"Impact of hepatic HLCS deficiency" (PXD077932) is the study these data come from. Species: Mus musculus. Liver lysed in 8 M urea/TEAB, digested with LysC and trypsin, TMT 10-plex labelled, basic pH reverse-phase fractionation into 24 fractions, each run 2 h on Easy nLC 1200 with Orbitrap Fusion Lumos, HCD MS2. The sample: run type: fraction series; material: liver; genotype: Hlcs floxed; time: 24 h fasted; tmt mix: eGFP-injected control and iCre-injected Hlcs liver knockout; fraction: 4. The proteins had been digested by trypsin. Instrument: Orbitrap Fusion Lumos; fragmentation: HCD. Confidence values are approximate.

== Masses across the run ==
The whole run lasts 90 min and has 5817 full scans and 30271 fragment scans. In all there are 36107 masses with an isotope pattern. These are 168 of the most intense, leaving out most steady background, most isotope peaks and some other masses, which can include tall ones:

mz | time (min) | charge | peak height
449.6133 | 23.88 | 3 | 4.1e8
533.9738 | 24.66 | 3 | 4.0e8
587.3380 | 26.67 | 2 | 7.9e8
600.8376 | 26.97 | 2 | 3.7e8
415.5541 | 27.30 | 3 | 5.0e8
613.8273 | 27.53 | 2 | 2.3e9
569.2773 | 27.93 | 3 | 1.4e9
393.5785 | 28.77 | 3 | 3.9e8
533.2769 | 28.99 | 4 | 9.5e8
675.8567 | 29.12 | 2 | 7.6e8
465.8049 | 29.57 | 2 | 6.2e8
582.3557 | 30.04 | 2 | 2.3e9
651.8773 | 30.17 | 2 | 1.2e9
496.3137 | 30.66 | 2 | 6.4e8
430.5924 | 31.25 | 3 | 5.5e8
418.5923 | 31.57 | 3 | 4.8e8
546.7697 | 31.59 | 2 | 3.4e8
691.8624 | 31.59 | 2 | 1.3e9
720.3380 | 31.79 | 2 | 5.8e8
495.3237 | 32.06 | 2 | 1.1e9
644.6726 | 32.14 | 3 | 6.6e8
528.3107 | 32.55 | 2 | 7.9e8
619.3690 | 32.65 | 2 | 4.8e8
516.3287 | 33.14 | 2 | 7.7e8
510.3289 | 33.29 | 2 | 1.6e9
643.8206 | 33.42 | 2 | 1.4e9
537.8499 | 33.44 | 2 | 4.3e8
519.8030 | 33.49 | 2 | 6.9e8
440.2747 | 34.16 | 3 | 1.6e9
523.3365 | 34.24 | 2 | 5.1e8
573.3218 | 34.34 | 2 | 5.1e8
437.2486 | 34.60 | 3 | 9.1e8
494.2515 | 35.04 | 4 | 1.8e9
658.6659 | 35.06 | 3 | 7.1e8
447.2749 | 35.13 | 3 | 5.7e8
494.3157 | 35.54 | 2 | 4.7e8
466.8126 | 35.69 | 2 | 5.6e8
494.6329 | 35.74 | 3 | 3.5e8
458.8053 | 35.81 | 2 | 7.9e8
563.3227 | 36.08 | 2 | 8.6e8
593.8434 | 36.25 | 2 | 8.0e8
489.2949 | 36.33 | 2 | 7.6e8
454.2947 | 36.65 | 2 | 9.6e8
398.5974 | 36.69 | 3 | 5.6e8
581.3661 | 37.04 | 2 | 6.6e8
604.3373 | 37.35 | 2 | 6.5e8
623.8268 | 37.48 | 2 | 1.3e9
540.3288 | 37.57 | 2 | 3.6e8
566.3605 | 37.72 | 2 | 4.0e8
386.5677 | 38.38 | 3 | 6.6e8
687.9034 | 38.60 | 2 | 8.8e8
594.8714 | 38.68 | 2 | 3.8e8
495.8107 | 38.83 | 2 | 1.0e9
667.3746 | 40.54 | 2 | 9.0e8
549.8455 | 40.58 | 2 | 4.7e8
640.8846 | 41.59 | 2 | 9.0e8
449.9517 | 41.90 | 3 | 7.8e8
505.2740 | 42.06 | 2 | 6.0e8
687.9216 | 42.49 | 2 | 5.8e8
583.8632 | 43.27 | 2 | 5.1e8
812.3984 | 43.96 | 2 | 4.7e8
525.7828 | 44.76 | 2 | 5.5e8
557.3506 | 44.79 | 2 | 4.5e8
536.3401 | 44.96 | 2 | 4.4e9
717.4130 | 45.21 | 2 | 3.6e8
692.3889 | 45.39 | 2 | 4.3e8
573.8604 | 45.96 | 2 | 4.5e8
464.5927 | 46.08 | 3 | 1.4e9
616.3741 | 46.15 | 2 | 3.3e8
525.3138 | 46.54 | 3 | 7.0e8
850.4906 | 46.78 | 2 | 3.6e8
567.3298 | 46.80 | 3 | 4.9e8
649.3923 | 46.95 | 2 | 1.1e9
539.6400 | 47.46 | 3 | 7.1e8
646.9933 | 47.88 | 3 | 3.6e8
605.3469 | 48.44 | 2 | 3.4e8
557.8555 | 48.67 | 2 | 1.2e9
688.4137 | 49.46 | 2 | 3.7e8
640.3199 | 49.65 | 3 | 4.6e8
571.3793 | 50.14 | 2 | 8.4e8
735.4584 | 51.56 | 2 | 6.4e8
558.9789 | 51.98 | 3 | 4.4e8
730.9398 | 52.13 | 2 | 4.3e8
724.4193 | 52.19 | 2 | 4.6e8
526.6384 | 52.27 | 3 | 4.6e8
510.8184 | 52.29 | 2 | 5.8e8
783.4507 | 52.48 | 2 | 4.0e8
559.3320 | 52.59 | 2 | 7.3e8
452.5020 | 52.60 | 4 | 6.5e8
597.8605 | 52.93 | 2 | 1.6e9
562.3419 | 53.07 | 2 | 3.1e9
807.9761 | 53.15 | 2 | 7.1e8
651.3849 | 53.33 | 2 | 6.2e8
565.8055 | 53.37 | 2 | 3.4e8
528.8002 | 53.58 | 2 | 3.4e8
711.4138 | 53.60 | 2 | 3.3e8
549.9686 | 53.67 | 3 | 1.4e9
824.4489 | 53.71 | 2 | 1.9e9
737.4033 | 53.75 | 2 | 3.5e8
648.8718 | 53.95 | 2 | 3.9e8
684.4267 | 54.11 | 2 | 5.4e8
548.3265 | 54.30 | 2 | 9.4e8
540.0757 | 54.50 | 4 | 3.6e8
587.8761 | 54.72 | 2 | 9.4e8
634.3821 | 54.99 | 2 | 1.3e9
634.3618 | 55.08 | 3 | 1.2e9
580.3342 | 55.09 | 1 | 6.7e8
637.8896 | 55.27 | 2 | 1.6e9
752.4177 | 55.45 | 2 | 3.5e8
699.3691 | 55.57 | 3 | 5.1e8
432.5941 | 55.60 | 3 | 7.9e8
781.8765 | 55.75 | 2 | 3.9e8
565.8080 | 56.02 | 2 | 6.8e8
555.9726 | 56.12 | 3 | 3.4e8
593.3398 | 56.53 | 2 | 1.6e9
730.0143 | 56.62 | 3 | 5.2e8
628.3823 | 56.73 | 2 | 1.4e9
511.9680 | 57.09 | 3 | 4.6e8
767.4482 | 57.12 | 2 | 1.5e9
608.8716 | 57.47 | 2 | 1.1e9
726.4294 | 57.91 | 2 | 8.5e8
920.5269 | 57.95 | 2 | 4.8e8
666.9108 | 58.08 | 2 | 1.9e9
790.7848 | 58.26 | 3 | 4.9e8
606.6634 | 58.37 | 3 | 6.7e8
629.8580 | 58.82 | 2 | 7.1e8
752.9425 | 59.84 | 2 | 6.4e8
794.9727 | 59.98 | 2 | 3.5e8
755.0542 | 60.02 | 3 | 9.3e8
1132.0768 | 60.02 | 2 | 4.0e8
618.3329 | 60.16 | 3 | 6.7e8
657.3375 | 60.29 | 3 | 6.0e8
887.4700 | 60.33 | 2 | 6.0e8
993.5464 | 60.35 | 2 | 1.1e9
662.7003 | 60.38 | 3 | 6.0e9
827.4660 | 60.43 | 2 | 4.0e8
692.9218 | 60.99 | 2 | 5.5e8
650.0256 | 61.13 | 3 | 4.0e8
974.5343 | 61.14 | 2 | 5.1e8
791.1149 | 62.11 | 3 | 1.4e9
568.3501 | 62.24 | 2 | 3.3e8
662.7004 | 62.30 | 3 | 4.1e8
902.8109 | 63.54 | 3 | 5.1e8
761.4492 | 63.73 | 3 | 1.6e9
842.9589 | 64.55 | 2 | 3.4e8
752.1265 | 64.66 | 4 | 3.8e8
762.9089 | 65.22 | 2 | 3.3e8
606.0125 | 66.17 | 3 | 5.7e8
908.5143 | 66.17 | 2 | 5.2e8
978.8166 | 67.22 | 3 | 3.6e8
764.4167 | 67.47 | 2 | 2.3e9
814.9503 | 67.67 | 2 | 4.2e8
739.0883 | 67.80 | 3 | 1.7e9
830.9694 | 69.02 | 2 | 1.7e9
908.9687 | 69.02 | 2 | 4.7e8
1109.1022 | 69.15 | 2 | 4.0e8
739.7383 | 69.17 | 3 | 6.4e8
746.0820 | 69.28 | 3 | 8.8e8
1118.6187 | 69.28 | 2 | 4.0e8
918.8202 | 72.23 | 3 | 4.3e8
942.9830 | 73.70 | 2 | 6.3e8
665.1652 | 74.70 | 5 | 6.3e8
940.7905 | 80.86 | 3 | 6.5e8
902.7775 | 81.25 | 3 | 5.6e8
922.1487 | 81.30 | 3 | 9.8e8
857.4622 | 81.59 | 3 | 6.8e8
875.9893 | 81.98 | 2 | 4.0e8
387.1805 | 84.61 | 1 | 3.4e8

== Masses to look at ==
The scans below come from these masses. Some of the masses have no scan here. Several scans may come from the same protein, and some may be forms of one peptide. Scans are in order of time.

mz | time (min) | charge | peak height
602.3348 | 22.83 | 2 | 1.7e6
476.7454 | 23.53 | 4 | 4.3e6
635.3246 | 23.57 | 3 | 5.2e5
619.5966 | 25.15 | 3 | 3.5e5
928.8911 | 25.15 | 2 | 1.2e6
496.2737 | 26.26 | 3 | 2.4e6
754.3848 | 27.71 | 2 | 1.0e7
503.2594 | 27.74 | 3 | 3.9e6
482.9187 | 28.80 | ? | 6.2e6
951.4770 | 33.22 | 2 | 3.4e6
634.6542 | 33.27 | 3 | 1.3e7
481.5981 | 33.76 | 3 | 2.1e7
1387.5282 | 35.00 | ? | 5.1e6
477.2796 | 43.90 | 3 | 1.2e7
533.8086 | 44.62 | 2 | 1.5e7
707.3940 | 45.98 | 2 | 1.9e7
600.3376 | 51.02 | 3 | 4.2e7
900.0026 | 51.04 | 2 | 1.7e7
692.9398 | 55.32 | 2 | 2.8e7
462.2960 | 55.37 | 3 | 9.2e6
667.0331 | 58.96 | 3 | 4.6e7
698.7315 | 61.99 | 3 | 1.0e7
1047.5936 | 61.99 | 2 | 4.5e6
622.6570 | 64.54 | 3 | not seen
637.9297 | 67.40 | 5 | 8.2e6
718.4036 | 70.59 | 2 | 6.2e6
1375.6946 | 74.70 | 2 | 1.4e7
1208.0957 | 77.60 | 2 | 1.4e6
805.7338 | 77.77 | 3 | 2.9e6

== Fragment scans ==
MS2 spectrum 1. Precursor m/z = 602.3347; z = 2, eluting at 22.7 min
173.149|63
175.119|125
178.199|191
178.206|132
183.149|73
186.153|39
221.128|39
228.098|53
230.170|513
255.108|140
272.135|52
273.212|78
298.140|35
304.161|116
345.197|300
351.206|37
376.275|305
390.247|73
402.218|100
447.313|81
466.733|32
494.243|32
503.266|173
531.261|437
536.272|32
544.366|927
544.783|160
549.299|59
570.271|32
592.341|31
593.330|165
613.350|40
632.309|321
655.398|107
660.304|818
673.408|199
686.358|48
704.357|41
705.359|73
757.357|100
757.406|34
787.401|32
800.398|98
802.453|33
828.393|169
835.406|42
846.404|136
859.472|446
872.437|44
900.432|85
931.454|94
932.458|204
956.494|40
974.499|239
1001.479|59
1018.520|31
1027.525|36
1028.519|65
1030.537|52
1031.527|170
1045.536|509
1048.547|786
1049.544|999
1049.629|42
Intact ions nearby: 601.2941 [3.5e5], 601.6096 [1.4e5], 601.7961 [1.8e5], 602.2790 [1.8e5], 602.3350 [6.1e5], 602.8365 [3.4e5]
Peak assignments:
230.170	whole tag
298.140	int EPA
345.197	b1
376.275	y1
402.218	b2
447.313	y2
503.266	a3
531.261	b3
544.366	y3
593.330	p-H2O++
632.309	a4
655.398	y4-H2O
660.304	b4
673.408	y4
757.357	b5
800.398	a6
802.453	y5
828.393	b6
859.472	y6
Best hit: (+229.16)-DGEEPAK(+229.16)
Assignment confidence: secure, 99%

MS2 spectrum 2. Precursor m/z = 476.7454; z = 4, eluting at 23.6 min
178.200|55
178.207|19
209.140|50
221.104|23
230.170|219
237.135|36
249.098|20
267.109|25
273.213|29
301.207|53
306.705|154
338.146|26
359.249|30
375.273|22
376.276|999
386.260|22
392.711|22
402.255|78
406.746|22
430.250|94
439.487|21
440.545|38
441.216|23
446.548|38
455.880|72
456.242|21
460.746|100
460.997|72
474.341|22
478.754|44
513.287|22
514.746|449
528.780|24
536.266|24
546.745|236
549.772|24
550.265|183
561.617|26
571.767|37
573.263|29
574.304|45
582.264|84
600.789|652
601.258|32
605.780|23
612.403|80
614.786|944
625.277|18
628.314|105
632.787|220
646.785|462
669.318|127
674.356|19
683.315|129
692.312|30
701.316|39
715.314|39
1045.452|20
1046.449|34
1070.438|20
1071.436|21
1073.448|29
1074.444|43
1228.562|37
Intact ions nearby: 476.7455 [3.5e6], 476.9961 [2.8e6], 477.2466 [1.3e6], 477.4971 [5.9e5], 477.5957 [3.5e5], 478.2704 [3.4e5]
Peak assignments:
230.170	whole tag
273.213	a1
301.207	b1
306.705	y3++
338.146	int AEH
359.249	y1-NH3
376.276	y1
402.255	a2
406.746	y5++
430.250	b2
460.746	p-CH4SO++++
460.997	p-CH4SO++++ isotope
513.287	b3-CH4SO
528.780	y7++
546.745	b7++
573.263	b8-H2O++
582.264	b8++
612.403	y3
628.314	b4-CH4SO
646.785	b9++
692.312	b4
715.314	b10++
1228.562	b9-CH4SO
Best hit: (+229.16)-AEM(+15.99)DREDAEHVK(+229.16)
Assignment confidence: secure, 99%

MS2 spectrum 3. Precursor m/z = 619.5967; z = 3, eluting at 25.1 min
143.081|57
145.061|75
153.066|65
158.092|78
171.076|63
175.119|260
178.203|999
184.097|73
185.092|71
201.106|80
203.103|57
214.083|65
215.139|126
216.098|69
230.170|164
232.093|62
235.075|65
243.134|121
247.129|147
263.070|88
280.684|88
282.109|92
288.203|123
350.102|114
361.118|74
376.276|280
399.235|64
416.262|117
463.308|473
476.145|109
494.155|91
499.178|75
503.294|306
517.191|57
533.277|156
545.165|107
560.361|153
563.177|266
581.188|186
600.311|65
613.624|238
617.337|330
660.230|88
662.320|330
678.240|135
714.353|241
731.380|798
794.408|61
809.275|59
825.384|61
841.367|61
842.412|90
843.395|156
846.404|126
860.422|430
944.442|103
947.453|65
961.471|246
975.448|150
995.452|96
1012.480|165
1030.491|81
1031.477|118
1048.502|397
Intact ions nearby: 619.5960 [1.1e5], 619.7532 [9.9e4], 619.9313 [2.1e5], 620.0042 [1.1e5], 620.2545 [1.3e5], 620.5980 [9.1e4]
Peak assignments:
145.061	b2
158.092	y1-NH3
175.119	y1
185.092	int SP
214.083	b3-H2O
216.098	int SQ
232.093	b3
235.075	int SM(+15.99)
263.070	int M(+15.99)D
288.203	y2
350.102	int SM(+15.99)D
361.118	b4-H2O
399.235	y3-NH3
416.262	y3
476.145	b5-H2O
494.155	b5
503.294	y4
517.191	b6-CH4SO
563.177	b6-H2O
581.188	b6
600.311	y5-NH3
617.337	y5
660.230	b7-H2O
678.240	b7
714.353	y6-NH3
731.380	y6
809.275	b8
842.412	y7-H2O
843.395	y7-NH3
860.422	y7
944.442	y8-NH3
961.471	y8
1030.491	y9-H2O
1031.477	y9-NH3
1048.502	y9
Best hit: SGSM(+15.99)DSPMSTENNSQLR
Assignment confidence: secure, 99%

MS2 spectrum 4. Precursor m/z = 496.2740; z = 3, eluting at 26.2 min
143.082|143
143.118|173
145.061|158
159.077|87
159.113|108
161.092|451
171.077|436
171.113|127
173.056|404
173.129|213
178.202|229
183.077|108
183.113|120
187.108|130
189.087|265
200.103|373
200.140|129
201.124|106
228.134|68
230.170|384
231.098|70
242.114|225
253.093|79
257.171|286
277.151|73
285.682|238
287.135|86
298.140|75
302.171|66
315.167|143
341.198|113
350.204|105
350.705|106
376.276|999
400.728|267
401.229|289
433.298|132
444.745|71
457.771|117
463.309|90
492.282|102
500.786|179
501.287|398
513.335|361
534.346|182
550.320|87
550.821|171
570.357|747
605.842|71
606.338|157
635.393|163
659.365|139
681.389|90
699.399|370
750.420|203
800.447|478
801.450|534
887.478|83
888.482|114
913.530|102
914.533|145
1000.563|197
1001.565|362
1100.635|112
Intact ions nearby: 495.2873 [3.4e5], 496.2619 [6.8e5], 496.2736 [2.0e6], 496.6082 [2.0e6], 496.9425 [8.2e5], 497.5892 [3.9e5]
Peak assignments:
159.077	int SA
159.113	int VS-CO
161.092	a2
171.077	b2-H2O
173.129	int SL-CO
183.113	int SL-H2O
187.108	int VS
189.087	b2
200.103	int AQ
200.140	int QV-CO
201.124	int SL
228.134	int QV
230.170	whole tag
231.098	int TE
242.114	b3-H2O
257.171	y2++
285.682	y3++
287.135	int SAQ
302.171	int SLT
315.167	int QVS
341.198	y4-H2O++
350.204	y4++
376.276	y1
400.728	y5++
500.786	y7++
513.335	y2
550.320	y8++
570.357	y3
681.389	y4-H2O
699.399	y4
800.447	y5
913.530	y6
1000.563	y7
Best hit: TSAQVSLTEGHK(+229.16)
Assignment confidence: secure, 99%

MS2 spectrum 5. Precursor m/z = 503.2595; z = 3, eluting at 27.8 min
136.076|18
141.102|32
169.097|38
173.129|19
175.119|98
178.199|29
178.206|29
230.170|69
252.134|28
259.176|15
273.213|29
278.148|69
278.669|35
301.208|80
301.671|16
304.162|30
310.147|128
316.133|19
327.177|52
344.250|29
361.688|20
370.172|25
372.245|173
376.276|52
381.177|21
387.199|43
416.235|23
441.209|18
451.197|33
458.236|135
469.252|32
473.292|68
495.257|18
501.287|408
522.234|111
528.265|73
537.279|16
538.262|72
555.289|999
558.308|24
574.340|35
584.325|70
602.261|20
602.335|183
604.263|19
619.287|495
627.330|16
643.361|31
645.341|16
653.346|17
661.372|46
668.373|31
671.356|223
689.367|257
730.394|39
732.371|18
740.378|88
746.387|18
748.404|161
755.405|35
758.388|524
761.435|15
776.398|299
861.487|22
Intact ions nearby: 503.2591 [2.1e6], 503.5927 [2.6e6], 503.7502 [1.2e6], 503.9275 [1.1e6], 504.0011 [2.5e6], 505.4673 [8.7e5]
Peak assignments:
141.102	int PA-CO
169.097	int PA
175.119	y1
230.170	whole tag
273.213	a1
278.148	y5-CH4SO++
301.208	b1
304.162	y2
310.147	y5++
316.133	int PAM(+15.99)
344.250	a2
372.245	b2
387.199	y3-CH4SO
451.197	y3
458.236	y4-CH4SO
473.292	a3
501.287	b3
522.234	y4
555.289	y5-CH4SO
574.340	a4
584.325	b4-H2O
602.261	y5-NH3
602.335	b4
619.287	y5
661.372	a5
668.373	y6-CH4SO
671.356	b5-H2O
689.367	b5
732.371	y6
748.404	a6
755.405	y7-CH4SO
758.388	b6-H2O
776.398	b6
Best hit: (+229.16)-AAETSSIPAM(+15.99)ER
Assignment confidence: secure, 99%

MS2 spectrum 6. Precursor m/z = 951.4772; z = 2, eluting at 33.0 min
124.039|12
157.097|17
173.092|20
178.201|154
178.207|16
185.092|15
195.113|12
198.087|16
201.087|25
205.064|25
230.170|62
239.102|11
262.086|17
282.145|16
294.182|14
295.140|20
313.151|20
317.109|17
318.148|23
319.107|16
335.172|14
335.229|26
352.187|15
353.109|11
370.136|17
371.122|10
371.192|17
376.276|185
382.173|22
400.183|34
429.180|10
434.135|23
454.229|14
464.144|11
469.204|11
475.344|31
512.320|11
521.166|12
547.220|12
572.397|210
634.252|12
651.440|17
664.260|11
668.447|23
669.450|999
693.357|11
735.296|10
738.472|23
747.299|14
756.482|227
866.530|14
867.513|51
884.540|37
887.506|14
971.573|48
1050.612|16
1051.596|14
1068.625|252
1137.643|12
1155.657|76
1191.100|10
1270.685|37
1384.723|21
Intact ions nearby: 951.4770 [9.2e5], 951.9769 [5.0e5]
Peak assignments:
157.097	int SP-CO
173.092	a2
185.092	int SP
195.113	int PP
201.087	b2
205.064	int GM(+15.99)
230.170	whole tag
262.086	int M(+15.99)N
282.145	int SPP
294.182	int PPV
295.140	int PSQ-H2O
313.151	int PSQ
317.109	int NDS
318.148	int LGM(+15.99)
319.107	int GM(+15.99)N
371.192	b4
376.276	y1
400.183	int SPSQ
434.135	int GM(+15.99)ND
454.229	b5-CH4SO
464.144	int M(+15.99)NDS
475.344	y2
572.397	y3
651.440	y4-H2O
669.450	y4
738.472	y5-H2O
747.299	b7
756.482	y5
866.530	y6-H2O
867.513	y6-NH3
884.540	y6
971.573	y7
1050.612	y8-H2O
1051.596	y8-NH3
1068.625	y8
1137.643	y9-H2O
1155.657	y9
1270.685	y10
1384.723	y11
Best hit: AELGM(+15.99)NDSPSQSPPVK(+229.16)
Assignment confidence: secure, 99%

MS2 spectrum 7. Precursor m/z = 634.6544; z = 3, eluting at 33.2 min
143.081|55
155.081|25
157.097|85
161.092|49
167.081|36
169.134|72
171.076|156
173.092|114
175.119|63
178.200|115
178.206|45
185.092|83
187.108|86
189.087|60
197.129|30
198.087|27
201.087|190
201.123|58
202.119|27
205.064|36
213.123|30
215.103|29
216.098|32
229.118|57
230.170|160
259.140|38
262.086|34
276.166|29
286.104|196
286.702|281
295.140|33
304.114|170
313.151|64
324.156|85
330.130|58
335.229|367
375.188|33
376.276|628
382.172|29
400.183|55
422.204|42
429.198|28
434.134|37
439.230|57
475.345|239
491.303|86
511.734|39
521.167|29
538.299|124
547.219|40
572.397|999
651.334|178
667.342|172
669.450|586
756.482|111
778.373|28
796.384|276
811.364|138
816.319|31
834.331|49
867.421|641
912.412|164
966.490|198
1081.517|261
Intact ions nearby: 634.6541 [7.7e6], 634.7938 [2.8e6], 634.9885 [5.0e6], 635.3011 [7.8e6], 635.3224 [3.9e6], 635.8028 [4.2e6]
The same neutral mass as scan 6, at another charge and at about the same time. The peaks in common include scan 6's b2, y1, y2, y3, y4 and y5.
Peak assignments:
157.097	int SP-CO
167.081	int SP-H2O
169.134	int PV-CO
173.092	a2
185.092	int SP
197.129	int PV
198.087	int SQ-H2O
201.087	b2
205.064	int GM(+15.99)
216.098	int SQ
230.170	whole tag
262.086	int M(+15.99)N
286.702	y3++
295.140	int PSQ-H2O
313.151	int PSQ
335.229	y4++
376.276	y1
400.183	int SPSQ
434.134	int GM(+15.99)ND
475.345	y2
572.397	y3
669.450	y4
756.482	y5
816.319	b8-H2O
834.331	b8
Best hit: AELGM(+15.99)NDSPSQSPPVK(+229.16)
Assignment confidence: probable, 90%

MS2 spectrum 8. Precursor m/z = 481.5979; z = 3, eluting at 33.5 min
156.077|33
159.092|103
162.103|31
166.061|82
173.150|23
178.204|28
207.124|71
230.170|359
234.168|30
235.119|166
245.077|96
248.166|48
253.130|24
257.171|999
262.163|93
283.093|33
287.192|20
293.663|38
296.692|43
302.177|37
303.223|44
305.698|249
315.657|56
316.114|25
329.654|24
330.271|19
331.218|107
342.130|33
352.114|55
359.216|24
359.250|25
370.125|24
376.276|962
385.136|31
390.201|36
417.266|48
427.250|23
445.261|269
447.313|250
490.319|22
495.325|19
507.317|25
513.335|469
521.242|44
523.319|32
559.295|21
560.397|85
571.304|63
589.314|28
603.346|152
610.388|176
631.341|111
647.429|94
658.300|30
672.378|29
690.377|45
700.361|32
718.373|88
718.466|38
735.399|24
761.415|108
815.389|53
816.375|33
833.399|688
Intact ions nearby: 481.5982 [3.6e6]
Peak assignments:
159.092	immonium W
207.124	int PH-CO
230.170	whole tag
235.119	int PH
257.171	y2++
303.223	a1
305.698	y3++
331.218	b1
359.250	y1-NH3
376.276	y1
417.266	a2
427.250	b2-H2O
445.261	b2
495.325	y2-H2O
513.335	y2
603.346	a3
610.388	y3
631.341	b3
690.377	a4
700.361	b4-H2O
718.373	b4
815.389	b5-H2O
816.375	b5-NH3
833.399	b5
Best hit: (+229.16)-TNWSDPHK(+229.16)
Assignment confidence: secure, 99%

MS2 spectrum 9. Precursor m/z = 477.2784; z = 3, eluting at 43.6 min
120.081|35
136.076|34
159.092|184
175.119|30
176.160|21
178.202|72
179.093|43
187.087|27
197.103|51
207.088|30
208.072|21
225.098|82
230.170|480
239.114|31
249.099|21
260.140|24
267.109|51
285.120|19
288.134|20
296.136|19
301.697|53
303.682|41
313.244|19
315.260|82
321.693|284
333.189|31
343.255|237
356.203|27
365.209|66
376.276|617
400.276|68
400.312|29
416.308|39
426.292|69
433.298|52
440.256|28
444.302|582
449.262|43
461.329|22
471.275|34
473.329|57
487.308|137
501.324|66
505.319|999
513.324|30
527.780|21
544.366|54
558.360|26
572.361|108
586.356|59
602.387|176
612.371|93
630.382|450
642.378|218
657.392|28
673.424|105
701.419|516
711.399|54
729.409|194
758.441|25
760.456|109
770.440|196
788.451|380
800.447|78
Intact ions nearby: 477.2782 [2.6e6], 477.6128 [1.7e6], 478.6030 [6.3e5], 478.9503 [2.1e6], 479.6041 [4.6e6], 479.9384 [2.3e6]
Peak assignments:
159.092	immonium W
197.103	int SH-CO
207.088	int SH-H2O
225.098	int SH
230.170	whole tag
239.114	int HE-CO
249.099	int HE-H2O
267.109	int HE
296.136	int ASH
321.693	y3++
356.203	y4-H2O++
365.209	y4++
376.276	y1
416.308	a2
426.292	b2-H2O
444.302	b2
471.275	p-H2O+++
487.308	y2-H2O
505.319	y2
527.780	b7++
602.387	a3
612.371	b3-H2O
630.382	b3
642.378	y3
673.424	a4
701.419	b4
711.399	y4-H2O
729.409	y4
760.456	a5
770.440	b5-H2O
788.451	b5
800.447	y5
Best hit: (+229.16)-TLWASHEK(+229.16)
Assignment confidence: probable, 90%
Next best: (+229.16)-LTWASHEK(+229.16) (outside chance, 10%)

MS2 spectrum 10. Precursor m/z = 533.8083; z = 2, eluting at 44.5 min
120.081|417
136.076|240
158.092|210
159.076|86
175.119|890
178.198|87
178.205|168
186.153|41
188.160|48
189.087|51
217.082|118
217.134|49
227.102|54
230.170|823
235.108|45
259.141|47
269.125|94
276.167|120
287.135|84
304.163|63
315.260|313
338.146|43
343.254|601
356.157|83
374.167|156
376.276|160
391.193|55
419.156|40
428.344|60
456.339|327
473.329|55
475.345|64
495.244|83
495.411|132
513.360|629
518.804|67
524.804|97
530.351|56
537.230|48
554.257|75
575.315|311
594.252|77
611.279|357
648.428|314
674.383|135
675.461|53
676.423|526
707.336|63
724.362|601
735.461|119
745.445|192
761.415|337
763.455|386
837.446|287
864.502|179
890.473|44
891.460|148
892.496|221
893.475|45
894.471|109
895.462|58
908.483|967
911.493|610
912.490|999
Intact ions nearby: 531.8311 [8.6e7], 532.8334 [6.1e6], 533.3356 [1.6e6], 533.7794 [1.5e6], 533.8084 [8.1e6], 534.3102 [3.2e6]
Peak assignments:
136.076	immonium Y
158.092	y1-NH3
175.119	y1
189.087	int SE-CO
217.082	int SE
230.170	whole tag
287.135	y2-NH3
304.163	y2
315.260	a1
343.254	b1
374.167	y3-NH3
391.193	y3
428.344	a2
456.339	b2
513.360	b3
524.804	p-H2O++
537.230	y4-NH3
554.257	y4
594.252	y5-NH3
611.279	y5
648.428	a4
676.423	b4
707.336	y6-NH3
724.362	y6
735.461	a5
745.445	b5-H2O
763.455	b5
864.502	a6
892.496	b6
Best hit: (+229.16)-LIGYSER
Assignment confidence: secure, 99%

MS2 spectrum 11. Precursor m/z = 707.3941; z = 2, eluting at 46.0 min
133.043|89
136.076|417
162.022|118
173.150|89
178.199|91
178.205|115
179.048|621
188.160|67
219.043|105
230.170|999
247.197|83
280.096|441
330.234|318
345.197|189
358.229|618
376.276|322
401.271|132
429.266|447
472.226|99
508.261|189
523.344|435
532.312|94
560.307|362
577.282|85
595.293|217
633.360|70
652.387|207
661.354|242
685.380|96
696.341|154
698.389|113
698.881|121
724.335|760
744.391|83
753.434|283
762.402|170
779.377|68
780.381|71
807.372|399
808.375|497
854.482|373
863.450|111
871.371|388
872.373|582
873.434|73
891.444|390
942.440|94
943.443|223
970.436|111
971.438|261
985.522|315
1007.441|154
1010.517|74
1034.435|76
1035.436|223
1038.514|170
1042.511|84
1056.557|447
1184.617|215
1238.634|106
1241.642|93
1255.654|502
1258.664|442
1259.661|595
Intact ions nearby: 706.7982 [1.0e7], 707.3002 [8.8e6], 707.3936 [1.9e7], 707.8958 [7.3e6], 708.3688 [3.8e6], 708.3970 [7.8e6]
Peak assignments:
230.170	whole tag
330.234	a1
358.229	b1
376.276	y1
401.271	a2
429.266	b2
523.344	y2
532.312	a3
560.307	b3
633.360	a4
652.387	y3
661.354	b4
698.389	p-H2O++
698.881	p-NH3++
744.391	b5-H2O
753.434	y4
762.402	b5
854.482	y5
863.450	a6
873.434	b6-H2O
891.444	b6
985.522	y6
1010.517	a7
1038.514	b7
1056.557	y7
Best hit: (+229.16)-QAMTTEFK(+229.16)
Assignment confidence: secure, 99%

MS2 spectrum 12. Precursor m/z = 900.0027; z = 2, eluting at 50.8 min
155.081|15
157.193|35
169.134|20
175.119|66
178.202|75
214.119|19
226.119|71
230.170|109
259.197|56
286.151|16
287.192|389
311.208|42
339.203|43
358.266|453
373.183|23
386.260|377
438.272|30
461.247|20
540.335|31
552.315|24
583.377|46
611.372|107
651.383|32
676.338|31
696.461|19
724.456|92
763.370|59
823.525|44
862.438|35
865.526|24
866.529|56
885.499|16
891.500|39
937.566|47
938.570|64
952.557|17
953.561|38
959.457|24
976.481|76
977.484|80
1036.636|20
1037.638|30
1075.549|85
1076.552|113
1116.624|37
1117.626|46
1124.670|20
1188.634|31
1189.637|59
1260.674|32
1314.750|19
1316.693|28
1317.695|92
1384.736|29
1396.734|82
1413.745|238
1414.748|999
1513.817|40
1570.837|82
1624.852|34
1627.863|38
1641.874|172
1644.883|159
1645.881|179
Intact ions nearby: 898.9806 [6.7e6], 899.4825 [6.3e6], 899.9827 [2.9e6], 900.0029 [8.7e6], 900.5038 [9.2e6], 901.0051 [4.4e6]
Peak assignments:
155.081	int PG
175.119	y1
214.119	int VN
226.119	int PGA
230.170	whole tag
259.197	a1
286.151	y2-NH3
287.192	b1
339.203	int PGAI
358.266	a2
373.183	y3-NH3
386.260	b2
438.272	int PGAIV
461.247	y4
540.335	b4
552.315	int PGAIVN
583.377	a5
611.372	b5
676.338	y6
696.461	a6
724.456	b6
763.370	y7
823.525	b7
862.438	y8
937.566	b8
959.457	y9-NH3
976.481	y9
977.484	y9 isotope
1036.636	b9
1075.549	y10
1076.552	y10 isotope
1188.634	y11
1316.693	y13
1413.745	y14
Best hit: (+229.16)-GVPGAIVNVSSQASQR
Assignment confidence: secure, 99%

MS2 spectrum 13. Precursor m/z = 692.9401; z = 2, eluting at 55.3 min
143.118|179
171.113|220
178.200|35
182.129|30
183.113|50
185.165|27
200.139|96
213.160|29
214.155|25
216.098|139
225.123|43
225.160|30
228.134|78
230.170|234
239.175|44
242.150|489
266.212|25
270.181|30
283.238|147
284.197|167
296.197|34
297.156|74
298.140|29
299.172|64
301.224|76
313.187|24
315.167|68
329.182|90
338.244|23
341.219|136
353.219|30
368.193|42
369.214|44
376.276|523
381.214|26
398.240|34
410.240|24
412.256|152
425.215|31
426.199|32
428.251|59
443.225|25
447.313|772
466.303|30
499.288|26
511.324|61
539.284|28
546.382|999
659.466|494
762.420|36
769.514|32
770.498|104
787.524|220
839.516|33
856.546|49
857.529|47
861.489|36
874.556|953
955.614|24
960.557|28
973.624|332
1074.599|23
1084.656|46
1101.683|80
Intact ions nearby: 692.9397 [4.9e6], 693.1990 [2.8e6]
Peak assignments:
143.118	a2
171.113	b2
185.165	int VI-CO
200.139	int QV-CO
213.160	int VI
214.155	int IQ-CO
216.098	int SQ
228.134	int QV
230.170	whole tag
242.150	int IQ
284.197	b3
297.156	int QVS-H2O
315.167	int QVS
329.182	int SQI
341.219	int VIQ
376.276	y1
412.256	b4
428.251	int IQVS
443.225	int QVSQ
447.313	y2
511.324	b5
546.382	y3
659.466	y4
770.498	y5-NH3
787.524	y5
856.546	y6-H2O
857.529	y6-NH3
874.556	y6
955.614	y7-H2O
973.624	y7
1084.656	y8-NH3
1101.683	y8
Best hit: AVIQVSQIVAK(+229.16)
Assignment confidence: secure, 99%

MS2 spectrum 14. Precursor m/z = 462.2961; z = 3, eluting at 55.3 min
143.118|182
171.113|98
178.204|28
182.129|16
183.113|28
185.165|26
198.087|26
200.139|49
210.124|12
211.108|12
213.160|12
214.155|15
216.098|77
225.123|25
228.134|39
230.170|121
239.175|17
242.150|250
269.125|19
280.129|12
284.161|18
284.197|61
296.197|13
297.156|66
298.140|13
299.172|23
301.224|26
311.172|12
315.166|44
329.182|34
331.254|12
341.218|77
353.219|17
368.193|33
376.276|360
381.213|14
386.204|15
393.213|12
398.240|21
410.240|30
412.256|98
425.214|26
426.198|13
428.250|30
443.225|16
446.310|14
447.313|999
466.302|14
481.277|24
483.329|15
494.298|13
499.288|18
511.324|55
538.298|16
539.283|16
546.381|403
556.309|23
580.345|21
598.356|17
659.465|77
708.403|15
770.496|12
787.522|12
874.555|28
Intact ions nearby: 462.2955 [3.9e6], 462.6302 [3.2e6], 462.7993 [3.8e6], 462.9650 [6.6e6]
The same neutral mass as scan 13, at another charge and at about the same time. The peaks in common include scan 13's b4, b5, y1, y2, y3, y4, y5 and y6.
Peak assignments:
143.118	a2
171.113	b2
185.165	int VI-CO
198.087	int SQ-H2O
200.139	int QV-CO
213.160	int VI
214.155	int IQ-CO
216.098	int SQ
228.134	int QV
230.170	whole tag
242.150	int IQ
284.197	b3
297.156	int QVS-H2O
311.172	int SQI-H2O
315.166	int QVS
329.182	int SQI
341.218	int VIQ
376.276	y1
412.256	b4
428.250	int IQVS
443.225	int QVSQ
447.313	y2
483.329	a5
494.298	b5-NH3
511.324	b5
546.381	y3
580.345	b6-H2O
598.356	b6
659.465	y4
708.403	b7-H2O
770.496	y5-NH3
787.522	y5
874.555	y6
Best hit: AVIQVSQIVAK(+229.16)
Assignment confidence: secure, 99%

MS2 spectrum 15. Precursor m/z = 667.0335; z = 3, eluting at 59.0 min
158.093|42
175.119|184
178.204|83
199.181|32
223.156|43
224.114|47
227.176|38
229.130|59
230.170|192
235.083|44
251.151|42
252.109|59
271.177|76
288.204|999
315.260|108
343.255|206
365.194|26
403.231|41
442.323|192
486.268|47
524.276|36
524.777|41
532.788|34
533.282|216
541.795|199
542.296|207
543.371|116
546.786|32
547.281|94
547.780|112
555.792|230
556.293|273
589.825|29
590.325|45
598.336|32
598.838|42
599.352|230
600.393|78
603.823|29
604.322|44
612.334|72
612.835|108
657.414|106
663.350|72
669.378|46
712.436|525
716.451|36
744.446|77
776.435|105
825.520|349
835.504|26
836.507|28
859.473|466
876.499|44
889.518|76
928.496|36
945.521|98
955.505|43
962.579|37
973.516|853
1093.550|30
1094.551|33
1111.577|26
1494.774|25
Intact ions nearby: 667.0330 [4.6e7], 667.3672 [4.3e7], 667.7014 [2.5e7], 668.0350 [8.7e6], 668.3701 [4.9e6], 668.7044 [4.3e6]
Peak assignments:
158.093	y1-NH3
175.119	y1
199.181	int LI-CO
223.156	int HL-CO
224.114	int NH-CO
227.176	int LI
230.170	whole tag
251.151	int HL
252.109	int NH
271.177	y2-NH3
288.204	y2
315.260	a1
343.255	b1
365.194	int NHL
403.231	y3
442.323	b2
486.268	y4-CH4SO
543.371	b3
546.786	b9-H2O++
547.281	b9-NH3++
547.780	b9-NH3++ isotope
555.792	b9++
556.293	b9++ isotope
599.352	y5-CH4SO
600.393	b4
603.823	b10-NH3++
612.334	b10++
612.835	b10++ isotope
657.414	b5
663.350	y5
712.436	y6-CH4SO
716.451	a6
744.446	b6
776.435	y6
825.520	y7-CH4SO
859.473	b7
889.518	y7
945.521	a8
955.505	b8-H2O
962.579	y8-CH4SO
973.516	b8
1093.550	b9-NH3
1094.551	b9-NH3 isotope
Best hit: (+229.16)-IVTGGSDNHLILM(+15.99)DLR
Assignment confidence: secure, 99%

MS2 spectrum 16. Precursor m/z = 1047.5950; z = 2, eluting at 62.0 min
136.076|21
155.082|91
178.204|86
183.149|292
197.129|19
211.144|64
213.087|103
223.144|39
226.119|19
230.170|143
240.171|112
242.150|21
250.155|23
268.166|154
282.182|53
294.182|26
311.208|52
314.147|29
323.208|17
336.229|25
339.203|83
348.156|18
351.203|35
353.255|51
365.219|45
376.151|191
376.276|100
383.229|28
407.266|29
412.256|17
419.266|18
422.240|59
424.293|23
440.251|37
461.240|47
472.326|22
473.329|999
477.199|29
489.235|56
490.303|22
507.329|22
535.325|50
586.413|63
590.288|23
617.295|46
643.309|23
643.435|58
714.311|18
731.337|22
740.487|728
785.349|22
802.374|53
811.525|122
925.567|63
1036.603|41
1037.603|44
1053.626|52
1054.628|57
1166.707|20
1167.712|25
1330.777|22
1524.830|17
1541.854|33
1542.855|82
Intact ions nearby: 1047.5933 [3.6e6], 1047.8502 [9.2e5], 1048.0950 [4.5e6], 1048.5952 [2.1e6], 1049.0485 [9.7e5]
Peak assignments:
136.076	immonium Y
155.082	int GP
183.149	int PI-CO
211.144	int PI
213.087	int PD
226.119	int APG
230.170	whole tag
240.171	a3
242.150	int IQ
250.155	b3-H2O
268.166	b3
282.182	int PIA
314.147	int QNA
339.203	int GPIA
365.219	int PGLP
376.151	int PDY
376.276	y1
383.229	int PIAT
473.329	y2
477.199	int TPDY
489.235	int PDYI
535.325	b6-H2O
586.413	y3
617.295	int PDYIQ
643.435	y4
731.337	int PDYIQN
740.487	y5
811.525	y6
925.567	y7
1036.603	y8-NH3
1037.603	y8-NH3 isotope
1053.626	y8
1054.628	y8 isotope
1166.707	y9
1167.712	y9 isotope
1524.830	y12-NH3
1541.854	y12
Best hit: IGPIATPDYIQNAPGLPK(+229.16)
Assignment confidence: secure, 98%

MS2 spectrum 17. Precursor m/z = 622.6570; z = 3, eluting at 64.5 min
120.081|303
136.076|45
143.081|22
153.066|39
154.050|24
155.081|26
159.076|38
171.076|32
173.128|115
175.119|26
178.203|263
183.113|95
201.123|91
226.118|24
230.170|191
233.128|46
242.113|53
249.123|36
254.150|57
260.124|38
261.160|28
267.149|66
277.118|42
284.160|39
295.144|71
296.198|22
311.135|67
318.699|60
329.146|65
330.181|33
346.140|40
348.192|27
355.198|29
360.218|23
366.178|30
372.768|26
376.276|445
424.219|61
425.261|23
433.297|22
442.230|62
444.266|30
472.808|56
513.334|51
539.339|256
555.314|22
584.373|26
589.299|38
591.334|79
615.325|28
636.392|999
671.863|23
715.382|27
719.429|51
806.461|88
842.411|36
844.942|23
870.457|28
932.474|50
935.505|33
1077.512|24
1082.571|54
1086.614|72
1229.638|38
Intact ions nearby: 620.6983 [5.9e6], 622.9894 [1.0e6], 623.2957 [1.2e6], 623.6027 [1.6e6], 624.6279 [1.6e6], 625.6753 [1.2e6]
Peak assignments:
120.081	immonium F
136.076	immonium Y
159.076	int SA
173.128	a2
183.113	b2-H2O
201.123	b2
230.170	whole tag
242.113	int SAT-H2O
249.123	int FE-CO
254.150	b3-H2O
260.124	int SAT
261.160	int IF
267.149	int FF-CO
277.118	int FE
295.144	int FF
318.699	y3++
330.181	int SIF-H2O
348.192	int SIF
355.198	b4-H2O
376.276	y1
442.230	b5-H2O
539.339	y2
555.314	b6-H2O
636.392	y3
719.429	y4-CH4SO
806.461	y5-CH4SO
870.457	y5
935.505	y6-CH4SO
1082.571	y7-CH4SO
1229.638	y8-CH4SO
Best hit: ISATSIFFESM(+15.99)PYK(+229.16)
Assignment confidence: probable, 85%

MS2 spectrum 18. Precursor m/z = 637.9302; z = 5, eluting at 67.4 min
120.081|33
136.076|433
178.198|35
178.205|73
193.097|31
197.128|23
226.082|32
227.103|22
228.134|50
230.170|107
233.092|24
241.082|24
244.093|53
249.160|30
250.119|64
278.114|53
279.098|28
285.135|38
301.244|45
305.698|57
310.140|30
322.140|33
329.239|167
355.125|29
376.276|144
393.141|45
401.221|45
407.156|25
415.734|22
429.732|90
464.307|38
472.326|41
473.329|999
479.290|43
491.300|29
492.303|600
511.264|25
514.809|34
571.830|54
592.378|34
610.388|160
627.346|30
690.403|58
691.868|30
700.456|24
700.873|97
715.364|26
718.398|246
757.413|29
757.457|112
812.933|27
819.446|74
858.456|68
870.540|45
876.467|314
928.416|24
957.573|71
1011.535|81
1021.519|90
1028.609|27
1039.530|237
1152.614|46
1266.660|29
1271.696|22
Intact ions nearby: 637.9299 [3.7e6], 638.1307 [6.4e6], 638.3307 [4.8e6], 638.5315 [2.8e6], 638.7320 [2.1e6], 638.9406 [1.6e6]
Peak assignments:
120.081	immonium F
136.076	immonium Y
227.103	int PE
228.134	int IN
230.170	whole tag
244.093	int DQ
250.119	int NY-CO
278.114	int NY
279.098	int YD
285.135	int FH
301.244	a1
305.698	y3++
322.140	int TGY
329.239	b1
376.276	y1
393.141	int NYD
407.156	int YDQ
464.307	a2
473.329	y2
479.290	y6++
492.303	b2
514.809	y7++
571.830	y8++
592.378	y3-H2O
610.388	y3
627.346	y9-H2O++
690.403	a4
691.868	y10-H2O++
700.873	y10++
718.398	b4
757.413	y11++
757.457	y4
812.933	y12-NH3++
819.446	b5
858.456	b6-H2O
870.540	y5
876.467	b6
957.573	y6
1011.535	a7
1021.519	b7-H2O
1028.609	y7
1039.530	b7
1152.614	b8
1266.660	b9
1271.696	y9
Best hit: (+229.16)-VYPETGYINYDQLEENASLFHPK(+229.16)
Assignment confidence: secure, 99%

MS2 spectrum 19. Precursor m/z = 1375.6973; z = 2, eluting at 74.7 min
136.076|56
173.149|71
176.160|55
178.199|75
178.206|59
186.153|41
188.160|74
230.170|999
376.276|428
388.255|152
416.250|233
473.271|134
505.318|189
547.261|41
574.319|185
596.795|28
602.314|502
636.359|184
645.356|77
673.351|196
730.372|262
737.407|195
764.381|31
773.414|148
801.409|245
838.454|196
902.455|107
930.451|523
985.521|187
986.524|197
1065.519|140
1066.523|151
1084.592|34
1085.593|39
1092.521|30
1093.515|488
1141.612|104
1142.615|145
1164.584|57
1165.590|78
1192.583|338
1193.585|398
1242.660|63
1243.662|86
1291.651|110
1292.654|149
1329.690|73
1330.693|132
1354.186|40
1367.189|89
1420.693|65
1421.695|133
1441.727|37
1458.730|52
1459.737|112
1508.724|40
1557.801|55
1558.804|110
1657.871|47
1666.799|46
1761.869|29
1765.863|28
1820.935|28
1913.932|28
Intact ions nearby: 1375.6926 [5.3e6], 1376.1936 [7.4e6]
Peak assignments: no assignments
Best hit: unidentified
Seems to contain ions of: (+229.16)-WGEAGAEYVVESTGVFTTMEK(+229.16), charge 2, m/z 1375.19; its peaks: y1 376.276, b2 473.271, y2 505.318, b3 602.314, y3 636.359, b4 673.351, b5 730.372, y4 737.407, b6 801.409, y5 838.454, b7 930.451, y6 985.521, y7 1084.592, b8 1093.515, y8 1141.612, b9 1192.583, y9 1242.660, b10 1291.651, y10 1329.690, b11 1420.693, y11 1458.730, y12 1557.801

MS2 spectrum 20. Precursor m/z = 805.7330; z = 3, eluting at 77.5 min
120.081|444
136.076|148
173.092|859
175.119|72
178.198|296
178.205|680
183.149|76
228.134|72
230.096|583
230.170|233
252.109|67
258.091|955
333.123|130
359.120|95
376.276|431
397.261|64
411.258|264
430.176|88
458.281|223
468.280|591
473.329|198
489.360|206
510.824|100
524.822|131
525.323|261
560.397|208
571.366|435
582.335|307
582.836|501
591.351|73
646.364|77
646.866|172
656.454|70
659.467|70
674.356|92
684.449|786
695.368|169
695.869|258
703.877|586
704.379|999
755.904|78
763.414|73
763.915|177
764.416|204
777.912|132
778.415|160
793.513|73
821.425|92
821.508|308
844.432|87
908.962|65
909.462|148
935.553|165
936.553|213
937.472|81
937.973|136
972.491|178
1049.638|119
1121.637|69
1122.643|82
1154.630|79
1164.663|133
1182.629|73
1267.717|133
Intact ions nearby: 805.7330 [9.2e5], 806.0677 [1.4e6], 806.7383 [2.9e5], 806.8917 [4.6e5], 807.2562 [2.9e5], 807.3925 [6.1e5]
Peak assignments:
120.081	immonium F
173.092	y2
230.170	whole tag
333.123	y3
359.120	int DQD
411.258	b5++
430.176	y4
458.281	b2
468.280	b6++
524.822	b7++
571.366	b3
582.335	b8++
646.364	b9++
656.454	a4
684.449	b4
695.368	b10-NH3++
695.869	b10-NH3++ isotope
703.877	b10++
704.379	b10++ isotope
793.513	a5
821.508	b5
935.553	b6
Best hit: (+229.16)-VELLHNIDQDFFDGLPC(+57.02)PG
Assignment confidence: secure, 99%

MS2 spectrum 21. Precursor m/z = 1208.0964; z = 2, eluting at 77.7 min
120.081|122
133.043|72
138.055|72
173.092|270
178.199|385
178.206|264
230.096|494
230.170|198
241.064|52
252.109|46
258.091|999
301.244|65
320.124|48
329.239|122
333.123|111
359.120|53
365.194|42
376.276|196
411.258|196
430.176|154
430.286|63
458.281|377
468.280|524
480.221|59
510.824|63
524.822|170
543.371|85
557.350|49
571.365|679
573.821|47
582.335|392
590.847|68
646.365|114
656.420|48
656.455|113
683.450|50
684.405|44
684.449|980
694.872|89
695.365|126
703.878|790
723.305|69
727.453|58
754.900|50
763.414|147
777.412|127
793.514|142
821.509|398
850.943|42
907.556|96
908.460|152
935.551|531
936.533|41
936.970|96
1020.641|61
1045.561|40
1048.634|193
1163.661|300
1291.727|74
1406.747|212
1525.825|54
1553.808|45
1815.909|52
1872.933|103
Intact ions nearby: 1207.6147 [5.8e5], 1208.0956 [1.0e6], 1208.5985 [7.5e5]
The same neutral mass as scan 20, at another charge and at about the same time. Shared peaks include that scan's b4, b5, b6, b9++, b10++, y2, y3 and y4.
Peak assignments:
120.081	immonium F
133.043	immonium C(cam)
173.092	y2
230.096	int PC(+57.02)-CO
230.170	whole tag
252.109	int HN
258.091	int PC(+57.02)
301.244	a1
320.124	int FDG
329.239	b1
333.123	y3
359.120	int DQD
365.194	int LHN
430.176	y4
430.286	a2
458.281	b2
480.221	int HNID
543.371	a3
571.365	b3
646.365	b9++
656.455	a4
684.449	b4
694.872	b10-H2O++
695.365	b10-NH3++
703.878	b10++
777.412	b11++
793.514	a5
821.509	b5
850.943	b12++
907.556	a6
908.460	b13++
935.551	b6
936.970	b14++
1020.641	a7
1048.634	b7
1163.661	b8
1291.727	b9
1406.747	b10
1525.825	a11
1553.808	b11
1815.909	b13
1872.933	b14
Best hit: (+229.16)-VELLHNIDQDFFDGLPC(+57.02)PG
Assignment confidence: secure, 99%

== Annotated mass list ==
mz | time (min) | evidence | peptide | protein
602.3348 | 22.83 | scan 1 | (+229.16)-DGEEPAK(+229.16) | Arsb
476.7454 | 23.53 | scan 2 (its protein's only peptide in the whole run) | (+229.16)-AEM(+15.99)DREDAEHVK(+229.16) | Cdh1 (rests on one peptide)
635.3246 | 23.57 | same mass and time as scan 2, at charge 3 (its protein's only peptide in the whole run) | (+229.16)-AEM(+15.99)DREDAEHVK(+229.16) | Cdh1 (rests on one peptide)
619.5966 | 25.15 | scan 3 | SGSM(+15.99)DSPMSTENNSQLR | Vwa5a
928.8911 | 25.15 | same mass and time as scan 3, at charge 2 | SGSM(+15.99)DSPMSTENNSQLR | Vwa5a
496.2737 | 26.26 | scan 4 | TSAQVSLTEGHK(+229.16) | Vwa5a
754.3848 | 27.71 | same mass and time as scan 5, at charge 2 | (+229.16)-AAETSSIPAM(+15.99)ER | Acad10
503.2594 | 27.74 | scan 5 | (+229.16)-AAETSSIPAM(+15.99)ER | Acad10
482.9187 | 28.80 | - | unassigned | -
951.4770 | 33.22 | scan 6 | AELGM(+15.99)NDSPSQSPPVK(+229.16) | Acss2
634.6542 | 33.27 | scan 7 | AELGM(+15.99)NDSPSQSPPVK(+229.16) | Acss2
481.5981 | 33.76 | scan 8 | (+229.16)-TNWSDPHK(+229.16) | Dcxr
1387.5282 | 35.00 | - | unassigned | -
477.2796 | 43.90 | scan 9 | (+229.16)-TLWASHEK(+229.16) | Shmt1
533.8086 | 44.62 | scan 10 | (+229.16)-LIGYSER | Acad10
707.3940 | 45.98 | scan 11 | (+229.16)-QAMTTEFK(+229.16) | Shmt1
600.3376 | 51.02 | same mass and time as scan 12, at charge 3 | (+229.16)-GVPGAIVNVSSQASQR | Dcxr
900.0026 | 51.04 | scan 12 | (+229.16)-GVPGAIVNVSSQASQR | Dcxr
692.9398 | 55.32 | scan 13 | AVIQVSQIVAK(+229.16) | Dcxr
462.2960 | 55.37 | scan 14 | AVIQVSQIVAK(+229.16) | Dcxr
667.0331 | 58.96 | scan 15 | (+229.16)-IVTGGSDNHLILM(+15.99)DLR | Shmt1
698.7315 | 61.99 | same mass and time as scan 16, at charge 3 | IGPIATPDYIQNAPGLPK(+229.16) | Acss2
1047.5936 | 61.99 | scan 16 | IGPIATPDYIQNAPGLPK(+229.16) | Acss2
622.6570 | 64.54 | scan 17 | ISATSIFFESM(+15.99)PYK(+229.16) | Shmt1 (or a close relative)
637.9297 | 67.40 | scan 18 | (+229.16)-VYPETGYINYDQLEENASLFHPK(+229.16) | Shmt1
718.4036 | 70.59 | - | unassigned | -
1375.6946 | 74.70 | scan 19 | unassigned | -
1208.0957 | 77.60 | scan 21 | (+229.16)-VELLHNIDQDFFDGLPC(+57.02)PG | Arsb
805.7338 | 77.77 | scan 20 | (+229.16)-VELLHNIDQDFFDGLPC(+57.02)PG | Arsb

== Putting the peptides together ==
- Scans 1, 20 and 21: 2 peptides of Arylsulfatase B (Arsb, P50429). These scans cover residues 199-205 and 390-408 of its 534 residues.
- Scans 3 and 4: 2 peptides of von Willebrand factor A domain-containing protein 5A (Vwa5a, Q99KC8). These scans cover residues 212-223 and 289-305 of its 793 residues.
- Scans 5 and 10: 2 peptides of Acyl-CoA dehydrogenase family member 10 (Acad10, Q8K370). These scans cover residues 431-442 and 925-931 of its 1069 residues.
- Scans 6, 7 and 16: 2 peptides of Acetyl-coenzyme A synthetase, cytoplasmic (Acss2, Q9QXG4). These scans cover residues 256-271 and 639-656 of its 701 residues.
- Scans 8, 12, 13 and 14: 3 peptides of L-xylulose reductase (Dcxr, Q91X52). These scans cover residues 110-120, 126-141 and 189-196 of its 244 residues.
- Scans 9, 11, 15, 17 and 18: 5 peptides of Serine hydroxymethyltransferase, cytosolic (Shmt1, P50431). These scans cover residues 7-14, 154-190, 312-319 and 343-358 of its 478 residues. 1 of the peptides could also come from a close relative.